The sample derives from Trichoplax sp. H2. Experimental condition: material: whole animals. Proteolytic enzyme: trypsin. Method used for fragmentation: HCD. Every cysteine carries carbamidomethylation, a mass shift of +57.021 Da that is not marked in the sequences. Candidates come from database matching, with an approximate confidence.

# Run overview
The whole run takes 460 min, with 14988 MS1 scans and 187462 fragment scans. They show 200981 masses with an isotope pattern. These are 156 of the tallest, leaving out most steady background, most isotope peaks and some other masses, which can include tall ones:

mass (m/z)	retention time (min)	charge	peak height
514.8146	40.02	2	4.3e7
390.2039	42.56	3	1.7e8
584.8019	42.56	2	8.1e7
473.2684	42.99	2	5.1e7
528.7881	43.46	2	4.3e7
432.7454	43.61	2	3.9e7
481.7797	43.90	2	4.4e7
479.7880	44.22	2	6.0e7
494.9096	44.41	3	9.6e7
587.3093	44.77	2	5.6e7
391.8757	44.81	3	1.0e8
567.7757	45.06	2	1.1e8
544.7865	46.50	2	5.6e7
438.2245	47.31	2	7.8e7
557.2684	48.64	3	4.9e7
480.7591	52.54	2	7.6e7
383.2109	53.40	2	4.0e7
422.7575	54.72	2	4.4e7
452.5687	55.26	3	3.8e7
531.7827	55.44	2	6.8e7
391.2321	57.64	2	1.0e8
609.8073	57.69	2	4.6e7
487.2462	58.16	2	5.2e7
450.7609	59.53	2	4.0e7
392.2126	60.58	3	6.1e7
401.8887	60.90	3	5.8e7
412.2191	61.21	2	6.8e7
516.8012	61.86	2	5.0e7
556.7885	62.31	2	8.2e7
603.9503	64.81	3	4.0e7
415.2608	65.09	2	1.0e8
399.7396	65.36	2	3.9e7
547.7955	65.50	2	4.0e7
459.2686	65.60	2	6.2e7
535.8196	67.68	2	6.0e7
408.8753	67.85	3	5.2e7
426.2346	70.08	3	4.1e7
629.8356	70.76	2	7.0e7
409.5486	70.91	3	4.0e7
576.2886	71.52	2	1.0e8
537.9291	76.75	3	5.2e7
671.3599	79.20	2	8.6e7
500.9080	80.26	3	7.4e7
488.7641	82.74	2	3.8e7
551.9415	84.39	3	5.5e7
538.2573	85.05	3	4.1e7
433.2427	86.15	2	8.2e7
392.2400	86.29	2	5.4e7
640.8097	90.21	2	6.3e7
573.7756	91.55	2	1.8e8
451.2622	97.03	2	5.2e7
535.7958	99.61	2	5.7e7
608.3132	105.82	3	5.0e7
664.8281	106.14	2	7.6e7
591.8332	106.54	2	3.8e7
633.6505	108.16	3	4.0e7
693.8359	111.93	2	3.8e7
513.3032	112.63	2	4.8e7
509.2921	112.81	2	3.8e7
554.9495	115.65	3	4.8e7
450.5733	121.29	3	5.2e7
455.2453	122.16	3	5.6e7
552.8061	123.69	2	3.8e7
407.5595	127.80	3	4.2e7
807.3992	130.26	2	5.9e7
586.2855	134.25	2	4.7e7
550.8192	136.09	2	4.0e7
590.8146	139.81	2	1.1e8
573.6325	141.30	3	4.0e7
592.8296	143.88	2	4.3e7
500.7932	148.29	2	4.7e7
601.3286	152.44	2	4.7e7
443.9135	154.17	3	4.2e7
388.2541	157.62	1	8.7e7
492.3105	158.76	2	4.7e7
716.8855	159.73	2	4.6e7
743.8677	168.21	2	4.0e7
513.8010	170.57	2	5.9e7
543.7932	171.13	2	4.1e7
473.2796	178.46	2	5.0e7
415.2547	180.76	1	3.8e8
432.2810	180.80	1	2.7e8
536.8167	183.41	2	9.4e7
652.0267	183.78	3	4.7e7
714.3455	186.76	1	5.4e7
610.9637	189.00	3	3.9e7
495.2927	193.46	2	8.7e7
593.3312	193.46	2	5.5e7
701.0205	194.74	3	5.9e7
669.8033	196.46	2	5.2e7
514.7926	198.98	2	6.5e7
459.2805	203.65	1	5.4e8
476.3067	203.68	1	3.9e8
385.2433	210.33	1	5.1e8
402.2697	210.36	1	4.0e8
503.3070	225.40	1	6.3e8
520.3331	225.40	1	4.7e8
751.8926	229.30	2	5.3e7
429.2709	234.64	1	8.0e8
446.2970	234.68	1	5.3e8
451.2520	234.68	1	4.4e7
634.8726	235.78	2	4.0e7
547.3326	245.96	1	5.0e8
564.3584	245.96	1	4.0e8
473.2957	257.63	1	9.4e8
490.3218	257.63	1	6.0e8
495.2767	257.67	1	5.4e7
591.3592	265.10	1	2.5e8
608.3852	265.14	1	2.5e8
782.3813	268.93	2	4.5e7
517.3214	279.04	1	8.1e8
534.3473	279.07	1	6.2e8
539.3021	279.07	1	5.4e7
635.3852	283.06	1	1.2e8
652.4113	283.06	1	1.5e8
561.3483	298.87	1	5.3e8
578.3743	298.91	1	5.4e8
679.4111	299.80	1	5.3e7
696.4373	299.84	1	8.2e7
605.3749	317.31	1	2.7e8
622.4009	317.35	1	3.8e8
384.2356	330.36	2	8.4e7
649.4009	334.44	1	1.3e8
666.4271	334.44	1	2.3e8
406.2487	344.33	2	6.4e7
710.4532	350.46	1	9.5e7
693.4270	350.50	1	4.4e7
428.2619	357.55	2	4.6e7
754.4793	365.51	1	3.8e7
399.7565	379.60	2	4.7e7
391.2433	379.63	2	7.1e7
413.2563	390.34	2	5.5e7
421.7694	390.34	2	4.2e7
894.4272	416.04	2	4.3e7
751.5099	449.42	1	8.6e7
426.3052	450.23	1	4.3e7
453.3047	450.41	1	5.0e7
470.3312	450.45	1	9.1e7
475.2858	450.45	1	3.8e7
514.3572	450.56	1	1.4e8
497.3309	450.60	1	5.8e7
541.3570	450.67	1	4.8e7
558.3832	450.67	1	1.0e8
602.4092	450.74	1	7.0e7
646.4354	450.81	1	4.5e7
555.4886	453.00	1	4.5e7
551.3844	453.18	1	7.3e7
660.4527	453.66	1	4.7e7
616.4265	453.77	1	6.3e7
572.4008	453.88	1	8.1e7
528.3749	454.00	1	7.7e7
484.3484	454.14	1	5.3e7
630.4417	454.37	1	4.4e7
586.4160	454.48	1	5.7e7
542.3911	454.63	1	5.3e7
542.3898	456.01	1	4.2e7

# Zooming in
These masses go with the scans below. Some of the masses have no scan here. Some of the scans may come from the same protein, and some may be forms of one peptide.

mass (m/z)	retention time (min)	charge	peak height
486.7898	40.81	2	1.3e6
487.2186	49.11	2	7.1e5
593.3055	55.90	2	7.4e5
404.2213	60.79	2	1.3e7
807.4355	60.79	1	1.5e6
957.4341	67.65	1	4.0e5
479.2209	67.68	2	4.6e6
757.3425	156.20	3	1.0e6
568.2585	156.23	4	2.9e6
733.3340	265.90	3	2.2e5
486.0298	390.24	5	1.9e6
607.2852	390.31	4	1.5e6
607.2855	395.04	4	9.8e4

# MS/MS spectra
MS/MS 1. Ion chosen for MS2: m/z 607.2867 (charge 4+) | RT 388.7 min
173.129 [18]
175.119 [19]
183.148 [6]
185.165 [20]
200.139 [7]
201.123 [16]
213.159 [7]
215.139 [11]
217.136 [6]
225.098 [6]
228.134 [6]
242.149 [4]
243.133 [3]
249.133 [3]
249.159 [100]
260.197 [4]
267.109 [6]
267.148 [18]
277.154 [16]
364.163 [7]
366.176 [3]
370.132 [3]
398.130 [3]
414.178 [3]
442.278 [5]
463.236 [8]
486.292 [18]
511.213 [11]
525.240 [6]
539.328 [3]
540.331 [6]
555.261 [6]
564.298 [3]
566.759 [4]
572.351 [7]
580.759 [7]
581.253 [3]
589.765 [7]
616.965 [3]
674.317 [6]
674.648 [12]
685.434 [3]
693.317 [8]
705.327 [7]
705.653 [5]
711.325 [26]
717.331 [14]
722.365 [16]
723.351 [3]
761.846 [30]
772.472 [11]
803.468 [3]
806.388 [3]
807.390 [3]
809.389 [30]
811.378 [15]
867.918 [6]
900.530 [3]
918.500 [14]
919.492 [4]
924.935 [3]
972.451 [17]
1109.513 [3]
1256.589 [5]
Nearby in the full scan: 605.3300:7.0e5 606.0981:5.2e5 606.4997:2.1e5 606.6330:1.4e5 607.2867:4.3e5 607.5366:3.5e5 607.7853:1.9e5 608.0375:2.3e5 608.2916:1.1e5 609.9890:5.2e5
Possible peptides: {"YIEGDNLVHEFHYSGTTCKR": "99%"}
Source protein: Cytosolic fatty-acid binding proteins domain-containing protein (TRIADDRAFT_64165, B3S4H2, Trichoplax adhaerens)
Assignments:
- y1+, 175.119
- internal-LV-CO, 185.165
- internal-NL-CO, 200.139
- internal-LV, 213.159
- internal-IE-CO, 215.139
- internal-NL, 228.134
- internal-IE, 243.133
- a2+, 249.159
- internal-HE, 267.109
- b2+, 277.154
- internal-VHE, 366.176
- internal-HEF, 414.178
- y3+, 463.236
- y9++, 555.261
- y4+, 564.298
- y15+++, 616.965
- y17+++, 674.317
- y17+++ M+1, 674.648
- y11++, 693.317
- y6-NH3+, 705.327
- y18+++, 717.331
- y6+, 722.365
- y12++, 761.846
- y7+, 809.389
- y13++, 811.378
- y14++, 867.918
- y15++, 924.935
- y8+, 972.451
- y9+, 1109.513
- y10+, 1256.589

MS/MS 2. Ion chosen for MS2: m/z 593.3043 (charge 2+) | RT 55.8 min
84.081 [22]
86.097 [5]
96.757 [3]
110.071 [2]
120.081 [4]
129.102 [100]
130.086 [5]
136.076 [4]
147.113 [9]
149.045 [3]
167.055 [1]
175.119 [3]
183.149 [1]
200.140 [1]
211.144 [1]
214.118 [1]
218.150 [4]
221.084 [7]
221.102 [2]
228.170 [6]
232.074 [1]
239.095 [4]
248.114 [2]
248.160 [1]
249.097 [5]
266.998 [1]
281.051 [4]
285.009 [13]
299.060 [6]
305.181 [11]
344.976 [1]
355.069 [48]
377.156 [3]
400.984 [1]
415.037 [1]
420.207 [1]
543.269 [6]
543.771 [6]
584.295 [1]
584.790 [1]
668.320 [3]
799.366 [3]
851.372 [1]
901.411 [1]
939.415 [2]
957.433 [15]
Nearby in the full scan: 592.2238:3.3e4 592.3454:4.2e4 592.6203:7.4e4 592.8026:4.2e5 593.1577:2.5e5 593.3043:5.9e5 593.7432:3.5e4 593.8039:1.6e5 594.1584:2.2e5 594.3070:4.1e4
Possible peptides: {"VKGTMTFDGTK as its M+1 isotope": "99%"}
Source protein: Cytosolic fatty-acid binding proteins domain-containing protein (TRIADDRAFT_64165, B3S4H2, Trichoplax adhaerens)
Assignments:
- imm(K-NH3), 84.081
- imm(F), 120.081
- y1-H2O+, 129.102
- y1-NH3+, 130.086
- y1+, 147.113
- b2-NH3+, 211.144
- b2+, 228.170
- y2+, 248.160
- y3+, 305.181
- y4+, 420.207
- y10++, 543.269
- y10++ M+1, 543.771
- parent-NH3++, 584.295
- y6+, 668.320
- y7+, 799.366
- y9-H2O+, 939.415
- y9+, 957.433

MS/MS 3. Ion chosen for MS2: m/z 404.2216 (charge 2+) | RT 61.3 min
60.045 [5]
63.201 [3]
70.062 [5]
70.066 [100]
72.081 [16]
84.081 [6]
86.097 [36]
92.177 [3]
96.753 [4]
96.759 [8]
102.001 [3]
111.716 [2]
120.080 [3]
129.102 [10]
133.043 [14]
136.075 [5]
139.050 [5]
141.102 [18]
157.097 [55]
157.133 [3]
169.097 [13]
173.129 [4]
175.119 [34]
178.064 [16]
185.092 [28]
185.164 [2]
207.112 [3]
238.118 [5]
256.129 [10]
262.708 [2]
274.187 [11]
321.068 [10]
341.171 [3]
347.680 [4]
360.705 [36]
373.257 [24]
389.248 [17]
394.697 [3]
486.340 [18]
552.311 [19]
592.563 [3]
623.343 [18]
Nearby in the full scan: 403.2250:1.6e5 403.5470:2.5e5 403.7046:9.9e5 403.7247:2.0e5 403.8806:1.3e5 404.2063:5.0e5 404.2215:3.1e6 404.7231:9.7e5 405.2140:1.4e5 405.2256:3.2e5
Possible peptides: {"SPAYTIR": "99%"}
Source protein: Cytosolic fatty-acid binding proteins domain-containing protein (TRIADDRAFT_64165, B3S4H2, Trichoplax adhaerens)
Assignments:
- a1+, 60.045
- imm(P), 70.066
- imm(L/I), 86.097
- imm(Y), 136.075
- internal-PA-CO, 141.102
- a2+, 157.097
- internal-PA, 169.097
- y1+, 175.119
- b2+, 185.092
- b3-H2O+, 238.118
- b3+, 256.129
- y6++, 360.705
- y3+, 389.248
- y4+, 552.311
- y5+, 623.343

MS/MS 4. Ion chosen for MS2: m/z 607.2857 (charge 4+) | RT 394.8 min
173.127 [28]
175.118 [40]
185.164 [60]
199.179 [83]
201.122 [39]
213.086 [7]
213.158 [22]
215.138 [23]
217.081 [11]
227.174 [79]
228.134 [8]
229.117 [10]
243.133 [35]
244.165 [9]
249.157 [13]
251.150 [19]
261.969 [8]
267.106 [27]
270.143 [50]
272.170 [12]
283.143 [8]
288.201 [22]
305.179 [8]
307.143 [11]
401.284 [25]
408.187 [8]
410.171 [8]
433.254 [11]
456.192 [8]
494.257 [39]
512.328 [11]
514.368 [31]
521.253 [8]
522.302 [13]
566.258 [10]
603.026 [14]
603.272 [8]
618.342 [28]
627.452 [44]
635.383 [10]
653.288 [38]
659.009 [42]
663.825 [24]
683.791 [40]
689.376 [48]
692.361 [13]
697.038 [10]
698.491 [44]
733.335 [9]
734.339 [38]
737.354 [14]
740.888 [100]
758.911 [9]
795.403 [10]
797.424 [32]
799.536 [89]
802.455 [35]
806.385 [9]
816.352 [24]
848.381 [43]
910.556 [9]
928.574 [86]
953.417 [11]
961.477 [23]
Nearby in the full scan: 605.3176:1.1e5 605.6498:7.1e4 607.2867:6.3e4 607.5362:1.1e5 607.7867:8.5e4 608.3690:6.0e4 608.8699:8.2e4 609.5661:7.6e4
Possible peptides: {"RYIEGDNLVHEFHYSGTTCK": "99%"}
Source protein: Cytosolic fatty-acid binding proteins domain-containing protein (TRIADDRAFT_64165, B3S4H2, Trichoplax adhaerens)
Assignments:
- y2+, 307.143
- y3+, 408.187
- b3+, 433.254
- y11+++, 456.192
- y5+, 566.258
- parent-NH3++++, 603.026
- y15+++, 603.272
- y6+, 653.288
- b11++, 663.825
- y11++, 683.791
- y12++, 733.335
- b6+, 734.339
- b12++, 737.354
- y7+, 816.352
- b7+, 848.381
- y8+, 953.417
- b8+, 961.477

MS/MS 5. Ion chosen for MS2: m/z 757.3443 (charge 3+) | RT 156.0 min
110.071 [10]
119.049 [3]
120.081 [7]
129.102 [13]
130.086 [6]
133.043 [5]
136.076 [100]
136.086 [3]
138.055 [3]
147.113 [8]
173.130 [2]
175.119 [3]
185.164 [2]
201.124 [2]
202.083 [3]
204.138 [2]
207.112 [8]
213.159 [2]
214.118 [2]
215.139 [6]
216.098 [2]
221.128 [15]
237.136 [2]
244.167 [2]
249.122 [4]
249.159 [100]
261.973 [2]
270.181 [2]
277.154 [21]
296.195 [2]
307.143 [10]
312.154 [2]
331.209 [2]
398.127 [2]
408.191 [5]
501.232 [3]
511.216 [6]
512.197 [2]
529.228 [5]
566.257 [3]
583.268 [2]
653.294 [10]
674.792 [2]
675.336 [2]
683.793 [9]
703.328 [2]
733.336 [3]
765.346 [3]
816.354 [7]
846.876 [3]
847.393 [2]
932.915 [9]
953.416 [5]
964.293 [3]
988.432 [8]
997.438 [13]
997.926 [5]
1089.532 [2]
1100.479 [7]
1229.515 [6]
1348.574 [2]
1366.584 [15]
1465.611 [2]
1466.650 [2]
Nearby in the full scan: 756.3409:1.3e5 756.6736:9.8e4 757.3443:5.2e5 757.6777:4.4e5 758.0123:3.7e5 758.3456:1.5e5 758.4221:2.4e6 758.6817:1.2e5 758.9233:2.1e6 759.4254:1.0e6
Compared with scan 4, this peptide measures about 156.10 Da lighter. Shared peaks include scan 4's y2+, y3+, y5+, y6+, y7+, y8+, y11++ and y12++. Shifted by that mass: scan 4's b3+ to 277.154 (b2+ here).
Possible peptides: {"YIEGDNLVHEFHYSGTTCK": "99%"}
Source protein: Cytosolic fatty-acid binding proteins domain-containing protein (TRIADDRAFT_64165, B3S4H2, Trichoplax adhaerens)
Assignments:
- imm(H), 110.071
- imm(F), 120.081
- y1-H2O+, 129.102
- y1-NH3+, 130.086
- imm(C(cam)), 133.043
- imm(Y), 136.076
- y1+, 147.113
- internal-LV-CO, 185.164
- internal-LV, 213.159
- internal-VH, 237.136
- a2+, 249.159
- b2+, 277.154
- y2+, 307.143
- y3+, 408.191
- y5+, 566.257
- y6+, 653.294
- y11-H2O++, 674.792
- y11++, 683.793
- y12++, 733.336
- y7+, 816.354
- y16++, 932.915
- y8+, 953.416
- y17-H2O++, 988.432
- y17++, 997.438
- y9+, 1100.479
- y10+, 1229.515
- y11-H2O+, 1348.574
- y11+, 1366.584

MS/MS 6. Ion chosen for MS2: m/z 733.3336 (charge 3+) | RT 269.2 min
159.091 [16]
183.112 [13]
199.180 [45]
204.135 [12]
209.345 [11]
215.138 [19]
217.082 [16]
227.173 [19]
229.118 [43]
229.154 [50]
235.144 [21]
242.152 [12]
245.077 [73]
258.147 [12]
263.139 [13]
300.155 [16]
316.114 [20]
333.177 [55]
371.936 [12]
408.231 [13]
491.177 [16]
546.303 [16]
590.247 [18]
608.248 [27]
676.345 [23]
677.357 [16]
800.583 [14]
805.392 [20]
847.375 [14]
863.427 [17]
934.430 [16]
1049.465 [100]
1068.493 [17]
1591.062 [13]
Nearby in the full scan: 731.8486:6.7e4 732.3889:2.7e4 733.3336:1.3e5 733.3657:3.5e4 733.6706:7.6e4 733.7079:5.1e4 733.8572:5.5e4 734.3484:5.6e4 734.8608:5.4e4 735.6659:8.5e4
Possible peptides: {"EDTYVIDEAIDEETLEGEK": "90%"}
Source protein: Cytosolic fatty-acid binding proteins domain-containing protein (TRIADDRAFT_64165, B3S4H2, Trichoplax adhaerens)
Assignments:
- internal-TL, 215.138
- a2+, 217.082
- internal-ID, 229.118
- internal-YV-CO, 235.144
- b2+, 245.077
- y2-H2O+, 258.147
- internal-YV, 263.139
- internal-AID, 300.155
- internal-DEA, 316.114
- y3+, 333.177
- b4-H2O+, 491.177
- b5-H2O+, 590.247
- b5+, 608.248
- y6+, 676.345
- y7+, 805.392
- y8+, 934.430
- y9+, 1049.465

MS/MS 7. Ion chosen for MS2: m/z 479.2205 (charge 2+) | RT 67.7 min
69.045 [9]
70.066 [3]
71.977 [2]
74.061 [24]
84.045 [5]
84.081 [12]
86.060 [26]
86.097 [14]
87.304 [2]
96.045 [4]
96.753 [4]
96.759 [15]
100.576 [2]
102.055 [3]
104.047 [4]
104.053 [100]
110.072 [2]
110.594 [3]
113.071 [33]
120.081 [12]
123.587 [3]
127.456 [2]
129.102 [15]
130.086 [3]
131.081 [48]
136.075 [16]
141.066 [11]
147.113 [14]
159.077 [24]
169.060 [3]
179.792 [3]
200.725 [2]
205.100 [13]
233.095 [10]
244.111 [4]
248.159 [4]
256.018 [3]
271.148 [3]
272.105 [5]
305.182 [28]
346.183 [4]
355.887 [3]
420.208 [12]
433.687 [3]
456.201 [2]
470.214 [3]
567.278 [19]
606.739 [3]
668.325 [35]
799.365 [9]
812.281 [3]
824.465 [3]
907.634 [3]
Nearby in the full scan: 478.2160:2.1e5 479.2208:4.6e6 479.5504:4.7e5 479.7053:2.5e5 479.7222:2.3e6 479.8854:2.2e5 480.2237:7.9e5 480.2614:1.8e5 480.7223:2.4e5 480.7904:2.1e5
Possible peptides: {"GTMTFDGTK": "99%"}
Source protein: Cytosolic fatty-acid binding proteins domain-containing protein (TRIADDRAFT_64165, B3S4H2, Trichoplax adhaerens)
Assignments:
- imm(T), 74.061
- imm(K-NH3), 84.081
- imm(M), 104.053
- imm(F), 120.081
- y1-H2O+, 129.102
- y1-NH3+, 130.086
- a2+, 131.081
- b2-H2O+, 141.066
- y1+, 147.113
- b2+, 159.077
- internal-TM-CO, 205.100
- internal-TM, 233.095
- y2+, 248.159
- b3-H2O+, 272.105
- y3+, 305.182
- y4+, 420.208
- parent-H2O++, 470.214
- y5+, 567.278
- y6+, 668.325
- y7+, 799.365

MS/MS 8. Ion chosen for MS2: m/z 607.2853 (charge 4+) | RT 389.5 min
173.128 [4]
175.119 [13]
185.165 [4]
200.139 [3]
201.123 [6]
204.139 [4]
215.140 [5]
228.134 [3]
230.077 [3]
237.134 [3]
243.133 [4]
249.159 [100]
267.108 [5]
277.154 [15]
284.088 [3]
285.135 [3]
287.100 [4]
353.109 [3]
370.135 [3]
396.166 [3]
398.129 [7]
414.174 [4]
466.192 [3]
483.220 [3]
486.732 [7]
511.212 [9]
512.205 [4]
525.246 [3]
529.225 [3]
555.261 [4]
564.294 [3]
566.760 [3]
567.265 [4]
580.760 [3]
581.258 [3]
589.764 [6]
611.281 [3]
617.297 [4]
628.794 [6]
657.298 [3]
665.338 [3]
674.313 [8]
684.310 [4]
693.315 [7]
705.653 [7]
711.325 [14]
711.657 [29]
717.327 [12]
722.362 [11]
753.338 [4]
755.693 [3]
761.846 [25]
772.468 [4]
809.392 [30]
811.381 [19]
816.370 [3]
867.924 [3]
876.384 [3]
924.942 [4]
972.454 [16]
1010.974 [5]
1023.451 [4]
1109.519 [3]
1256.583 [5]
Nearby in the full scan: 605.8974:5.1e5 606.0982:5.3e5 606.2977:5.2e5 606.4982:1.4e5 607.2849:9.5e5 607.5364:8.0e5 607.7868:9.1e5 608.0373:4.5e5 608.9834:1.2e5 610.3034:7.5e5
Same precursor as scan 1. Shared peaks include scan 1's y10+, y11++, y12++, y13++, y14++, y15++, y17+++ and y18+++.
Possible peptides: {"YIEGDNLVHEFHYSGTTCKR": "99%"}
Source protein: Cytosolic fatty-acid binding proteins domain-containing protein (TRIADDRAFT_64165, B3S4H2, Trichoplax adhaerens)
Assignments:
- y1+, 175.119
- internal-NL-CO, 200.139
- internal-IE-CO, 215.140
- internal-NL, 228.134
- internal-DN, 230.077
- internal-VH, 237.134
- internal-IE, 243.133
- a2+, 249.159
- internal-HE, 267.108
- b2+, 277.154
- internal-FH, 285.135
- internal-GDN, 287.100
- internal-HEF-H2O, 396.166
- internal-HEF, 414.174
- y8++, 486.732
- y9++, 555.261
- y4+, 564.294
- y10++, 628.794
- y5+, 665.338
- y17+++, 674.313
- y11-H2O++, 684.310
- y11++, 693.315
- y18+++, 717.327
- y6+, 722.362
- y12-NH3++, 753.338
- y12++, 761.846
- y7+, 809.392
- y13++, 811.381
- y14++, 867.924
- y15++, 924.942
- y8+, 972.454
- y17++, 1010.974
- y9+, 1109.519
- y10+, 1256.583

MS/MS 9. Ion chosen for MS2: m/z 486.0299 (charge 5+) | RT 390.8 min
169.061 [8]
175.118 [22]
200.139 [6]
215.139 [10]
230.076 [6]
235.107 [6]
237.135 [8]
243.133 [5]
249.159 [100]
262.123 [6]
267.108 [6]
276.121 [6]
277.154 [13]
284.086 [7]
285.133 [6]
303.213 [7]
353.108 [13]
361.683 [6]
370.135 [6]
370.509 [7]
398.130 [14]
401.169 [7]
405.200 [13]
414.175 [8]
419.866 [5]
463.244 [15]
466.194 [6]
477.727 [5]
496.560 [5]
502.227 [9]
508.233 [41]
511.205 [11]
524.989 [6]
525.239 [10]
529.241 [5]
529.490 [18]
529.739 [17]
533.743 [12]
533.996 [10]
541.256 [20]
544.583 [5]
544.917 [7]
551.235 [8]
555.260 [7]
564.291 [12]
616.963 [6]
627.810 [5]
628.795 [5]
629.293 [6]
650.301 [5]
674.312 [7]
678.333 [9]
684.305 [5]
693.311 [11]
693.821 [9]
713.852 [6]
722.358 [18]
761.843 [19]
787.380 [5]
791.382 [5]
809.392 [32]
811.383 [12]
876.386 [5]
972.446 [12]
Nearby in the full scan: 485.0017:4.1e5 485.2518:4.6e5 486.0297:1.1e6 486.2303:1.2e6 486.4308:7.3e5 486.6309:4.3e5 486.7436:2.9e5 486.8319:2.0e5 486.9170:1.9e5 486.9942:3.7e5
The same neutral mass as scan 8, in a different charge state. Shared peaks include that scan's y7+, y8+, y9++, y10++, y11++, y12++, y13++ and y17+++.
Possible peptides: {"YIEGDNLVHEFHYSGTTCKR": "99%"}
Source protein: Cytosolic fatty-acid binding proteins domain-containing protein (TRIADDRAFT_64165, B3S4H2, Trichoplax adhaerens)
Assignments:
- y1+, 175.118
- internal-IE-CO, 215.139
- internal-DN, 230.076
- internal-VH, 237.135
- internal-IE, 243.133
- a2+, 249.159
- internal-HE, 267.108
- b2+, 277.154
- internal-FH, 285.133
- y2+, 303.213
- y6++, 361.683
- y9+++, 370.509
- y7++, 405.200
- internal-HEF, 414.175
- y3+, 463.244
- y8-H2O++, 477.727
- y12+++, 508.233
- y13+++, 541.256
- internal-HEFH, 551.235
- y9++, 555.260
- y4+, 564.291
- y15+++, 616.963
- y10++, 628.795
- y10++ M+1, 629.293
- b11-H2O++, 650.301
- y17+++, 674.312
- y11-H2O++, 684.305
- y11++, 693.311
- y6+, 722.358
- y12++, 761.843
- y7-H2O+, 791.382
- y7+, 809.392
- y13++, 811.383
- y8+, 972.446

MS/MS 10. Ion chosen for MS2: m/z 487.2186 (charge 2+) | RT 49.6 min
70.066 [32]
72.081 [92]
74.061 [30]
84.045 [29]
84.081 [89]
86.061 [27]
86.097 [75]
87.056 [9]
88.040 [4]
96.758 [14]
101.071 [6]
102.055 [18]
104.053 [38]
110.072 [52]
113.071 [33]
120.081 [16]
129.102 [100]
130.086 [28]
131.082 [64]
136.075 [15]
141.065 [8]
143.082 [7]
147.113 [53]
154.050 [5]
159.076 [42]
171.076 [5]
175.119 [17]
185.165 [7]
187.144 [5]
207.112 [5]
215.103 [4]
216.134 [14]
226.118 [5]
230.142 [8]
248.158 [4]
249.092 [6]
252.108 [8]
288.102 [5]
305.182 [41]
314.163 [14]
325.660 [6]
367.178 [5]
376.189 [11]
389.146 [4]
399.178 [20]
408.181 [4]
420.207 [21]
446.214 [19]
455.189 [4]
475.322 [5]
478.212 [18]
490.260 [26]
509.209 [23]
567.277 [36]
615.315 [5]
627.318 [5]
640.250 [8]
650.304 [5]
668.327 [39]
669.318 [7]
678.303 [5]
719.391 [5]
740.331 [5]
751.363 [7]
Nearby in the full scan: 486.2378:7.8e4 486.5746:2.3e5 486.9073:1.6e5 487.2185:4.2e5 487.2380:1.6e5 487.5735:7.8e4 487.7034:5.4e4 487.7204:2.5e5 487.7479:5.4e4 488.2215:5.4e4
Compared with scan 7, the neutral mass is about 16.00 Da heavier. Shared peaks include that scan's b2+, y1+, y2+, y3+, y4+, y5+ and y6+.
Possible peptides: {"GTM(+15.99)TFDGTK": "99%"}
Source protein: Cytosolic fatty-acid binding proteins domain-containing protein (TRIADDRAFT_64165, B3S4H2, Trichoplax adhaerens)
Assignments:
- imm(T), 74.061
- imm(K-NH3), 84.081
- imm(D), 88.040
- imm(M), 104.053
- imm(F), 120.081
- y1-H2O+, 129.102
- y1-NH3+, 130.086
- a2+, 131.082
- b2-H2O+, 141.065
- y1+, 147.113
- b2+, 159.076
- y2+, 248.158
- b3-H2O+, 288.102
- y3+, 305.182
- y6-H2O++, 325.660
- b4-H2O+, 389.146
- y7-H2O++, 399.178
- y7++, 408.181
- y4+, 420.207
- parent-H2O++, 478.212
- y5+, 567.277
- y6-H2O+, 650.304
- y6+, 668.327
- y7-CH4SO+, 751.363

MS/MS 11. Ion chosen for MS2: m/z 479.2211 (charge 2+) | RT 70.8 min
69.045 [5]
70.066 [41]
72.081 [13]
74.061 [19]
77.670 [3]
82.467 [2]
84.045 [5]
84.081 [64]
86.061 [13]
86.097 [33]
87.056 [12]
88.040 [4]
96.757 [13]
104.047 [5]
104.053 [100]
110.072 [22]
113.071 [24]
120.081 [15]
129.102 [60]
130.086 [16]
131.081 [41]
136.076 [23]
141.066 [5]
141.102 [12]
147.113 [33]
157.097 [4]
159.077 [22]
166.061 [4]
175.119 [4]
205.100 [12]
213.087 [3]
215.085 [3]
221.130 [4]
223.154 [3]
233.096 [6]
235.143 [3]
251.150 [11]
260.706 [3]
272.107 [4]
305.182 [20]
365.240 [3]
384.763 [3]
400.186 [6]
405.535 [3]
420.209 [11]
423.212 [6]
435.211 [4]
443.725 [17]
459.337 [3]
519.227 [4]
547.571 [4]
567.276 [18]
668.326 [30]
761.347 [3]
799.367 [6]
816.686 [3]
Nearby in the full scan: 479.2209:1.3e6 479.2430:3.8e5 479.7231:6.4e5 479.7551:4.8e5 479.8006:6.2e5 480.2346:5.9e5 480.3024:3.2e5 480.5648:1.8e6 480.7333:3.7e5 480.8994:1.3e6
The same precursor as scan 7, but 3 min later. Recurring here: that scan's b2+, y1+, y3+, y4+, y5+, y6+ and y7+.
Possible peptides: {"GTMTFDGTK": "99%"}
Source protein: Cytosolic fatty-acid binding proteins domain-containing protein (TRIADDRAFT_64165, B3S4H2, Trichoplax adhaerens)
Assignments:
- imm(T), 74.061
- imm(K-NH3), 84.081
- imm(D), 88.040
- imm(M), 104.053
- imm(F), 120.081
- y1-H2O+, 129.102
- y1-NH3+, 130.086
- a2+, 131.081
- b2-H2O+, 141.066
- y1+, 147.113
- b2+, 159.077
- internal-TM-CO, 205.100
- internal-TM-H2O, 215.085
- internal-TM, 233.096
- b3-H2O+, 272.107
- y3+, 305.182
- y7++, 400.186
- y4+, 420.209
- y5+, 567.276
- y6+, 668.326
- y7+, 799.367

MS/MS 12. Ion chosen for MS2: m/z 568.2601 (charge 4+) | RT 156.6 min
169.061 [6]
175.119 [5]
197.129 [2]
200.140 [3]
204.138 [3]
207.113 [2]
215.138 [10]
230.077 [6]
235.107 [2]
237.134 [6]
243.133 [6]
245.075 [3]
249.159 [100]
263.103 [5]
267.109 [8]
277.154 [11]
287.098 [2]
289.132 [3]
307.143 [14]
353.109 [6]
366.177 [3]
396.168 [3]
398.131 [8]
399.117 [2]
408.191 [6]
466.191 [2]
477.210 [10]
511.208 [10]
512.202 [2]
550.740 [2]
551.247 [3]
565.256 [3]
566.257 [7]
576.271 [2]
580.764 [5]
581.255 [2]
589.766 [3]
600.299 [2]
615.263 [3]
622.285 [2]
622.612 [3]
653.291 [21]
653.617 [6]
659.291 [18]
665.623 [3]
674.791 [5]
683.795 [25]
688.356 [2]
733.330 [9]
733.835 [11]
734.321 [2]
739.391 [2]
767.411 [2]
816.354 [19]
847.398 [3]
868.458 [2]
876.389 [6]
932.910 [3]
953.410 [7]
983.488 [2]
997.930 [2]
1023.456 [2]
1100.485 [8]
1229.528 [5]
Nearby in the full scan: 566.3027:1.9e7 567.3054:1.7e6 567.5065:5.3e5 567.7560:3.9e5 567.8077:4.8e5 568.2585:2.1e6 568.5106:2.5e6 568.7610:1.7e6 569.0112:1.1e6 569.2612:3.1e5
Same neutral mass as scan 5, at another charge. Shared peaks include scan 5's y6+, y7+, y8+, y9+, y10+, y11++, y12++ and y16++.
Possible peptides: {"YIEGDNLVHEFHYSGTTCK": "99%"}
Source protein: Cytosolic fatty-acid binding proteins domain-containing protein (TRIADDRAFT_64165, B3S4H2, Trichoplax adhaerens)
Assignments:
- internal-IE-CO, 215.138
- internal-DN, 230.077
- internal-VH, 237.134
- internal-IE, 243.133
- a2+, 249.159
- internal-HE, 267.109
- b2+, 277.154
- internal-GDN, 287.098
- y2-H2O+, 289.132
- y2+, 307.143
- internal-VHE, 366.177
- y3+, 408.191
- y8++, 477.210
- y9++, 550.740
- y5+, 566.257
- y10++, 615.263
- y16+++, 622.285
- y6+, 653.291
- y11-H2O++, 674.791
- y11++, 683.795
- y12++, 733.330
- y12++ M+1, 733.835
- y7+, 816.354
- y16++, 932.910
- y8+, 953.410
- y9+, 1100.485
- y10+, 1229.528

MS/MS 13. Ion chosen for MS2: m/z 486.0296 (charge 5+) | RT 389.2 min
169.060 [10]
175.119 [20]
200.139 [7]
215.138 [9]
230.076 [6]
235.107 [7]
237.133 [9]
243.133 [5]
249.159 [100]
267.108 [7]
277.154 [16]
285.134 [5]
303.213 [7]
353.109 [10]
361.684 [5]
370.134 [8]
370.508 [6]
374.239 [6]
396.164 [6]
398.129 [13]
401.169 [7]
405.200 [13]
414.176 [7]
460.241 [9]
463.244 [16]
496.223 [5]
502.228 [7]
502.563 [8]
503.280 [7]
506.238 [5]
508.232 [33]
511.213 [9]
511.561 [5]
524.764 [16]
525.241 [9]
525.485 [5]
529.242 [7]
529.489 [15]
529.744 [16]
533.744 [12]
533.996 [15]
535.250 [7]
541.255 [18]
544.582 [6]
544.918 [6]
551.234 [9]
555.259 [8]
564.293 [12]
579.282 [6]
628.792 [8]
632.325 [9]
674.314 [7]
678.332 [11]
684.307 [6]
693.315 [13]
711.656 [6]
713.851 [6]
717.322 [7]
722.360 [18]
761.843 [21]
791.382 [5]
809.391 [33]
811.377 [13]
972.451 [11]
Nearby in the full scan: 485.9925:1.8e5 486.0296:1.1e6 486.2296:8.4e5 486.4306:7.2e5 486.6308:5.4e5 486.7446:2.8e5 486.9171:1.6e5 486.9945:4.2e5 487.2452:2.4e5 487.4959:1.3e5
The same neutral mass as scan 8, in a different charge state and at about the same time. Recurring here: that scan's y8+, y9++, y10++, y11++, y12++, y13++, y17+++ and y18+++.
Possible peptides: {"YIEGDNLVHEFHYSGTTCKR": "99%"}
Source protein: Cytosolic fatty-acid binding proteins domain-containing protein (TRIADDRAFT_64165, B3S4H2, Trichoplax adhaerens)
Assignments:
- y1+, 175.119
- internal-IE-CO, 215.138
- internal-DN, 230.076
- internal-VH, 237.133
- internal-IE, 243.133
- a2+, 249.159
- internal-HE, 267.108
- b2+, 277.154
- internal-FH, 285.134
- y2+, 303.213
- y6++, 361.684
- y9+++, 370.508
- internal-HEF-H2O, 396.164
- y7++, 405.200
- internal-HEF, 414.176
- y3+, 463.244
- y12+++, 508.232
- y13+++, 541.255
- internal-HEFH, 551.234
- y9++, 555.259
- y4+, 564.293
- y10++, 628.792
- y17+++, 674.314
- y11-H2O++, 684.307
- y11++, 693.315
- y18+++, 717.322
- y6+, 722.360
- y12++, 761.843
- y7-H2O+, 791.382
- y7+, 809.391
- y13++, 811.377
- y8+, 972.451

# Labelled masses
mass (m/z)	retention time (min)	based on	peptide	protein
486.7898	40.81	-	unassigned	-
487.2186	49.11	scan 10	GTM(+15.99)TFDGTK	Cytosolic fatty-acid binding proteins domain-containing protein (B3S4H2)
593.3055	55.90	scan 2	VKGTMTFDGTK as its M+1 isotope	Cytosolic fatty-acid binding proteins domain-containing protein (B3S4H2)
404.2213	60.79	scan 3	SPAYTIR	Cytosolic fatty-acid binding proteins domain-containing protein (B3S4H2)
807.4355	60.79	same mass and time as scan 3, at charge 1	SPAYTIR	Cytosolic fatty-acid binding proteins domain-containing protein (B3S4H2)
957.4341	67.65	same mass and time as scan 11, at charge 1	GTMTFDGTK	Cytosolic fatty-acid binding proteins domain-containing protein (B3S4H2)
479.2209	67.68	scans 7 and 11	GTMTFDGTK	Cytosolic fatty-acid binding proteins domain-containing protein (B3S4H2)
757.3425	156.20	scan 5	YIEGDNLVHEFHYSGTTCK	Cytosolic fatty-acid binding proteins domain-containing protein (B3S4H2)
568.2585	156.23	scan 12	YIEGDNLVHEFHYSGTTCK	Cytosolic fatty-acid binding proteins domain-containing protein (B3S4H2)
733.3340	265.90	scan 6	EDTYVIDEAIDEETLEGEK	Cytosolic fatty-acid binding proteins domain-containing protein (B3S4H2)
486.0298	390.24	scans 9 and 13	YIEGDNLVHEFHYSGTTCKR	Cytosolic fatty-acid binding proteins domain-containing protein (B3S4H2)
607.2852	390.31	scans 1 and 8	YIEGDNLVHEFHYSGTTCKR	Cytosolic fatty-acid binding proteins domain-containing protein (B3S4H2)
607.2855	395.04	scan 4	RYIEGDNLVHEFHYSGTTCK	Cytosolic fatty-acid binding proteins domain-containing protein (B3S4H2)

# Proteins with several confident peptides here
- Scans 1, 2, 3, 4, 5, 6, 7, 8, 9, 10, 11, 12 and 13: 7 peptides of Cytosolic fatty-acid binding proteins domain-containing protein (TRIADDRAFT_64165, B3S4H2, Trichoplax adhaerens). These scans cover residues 69-98 and 109-135 of its 141 residues.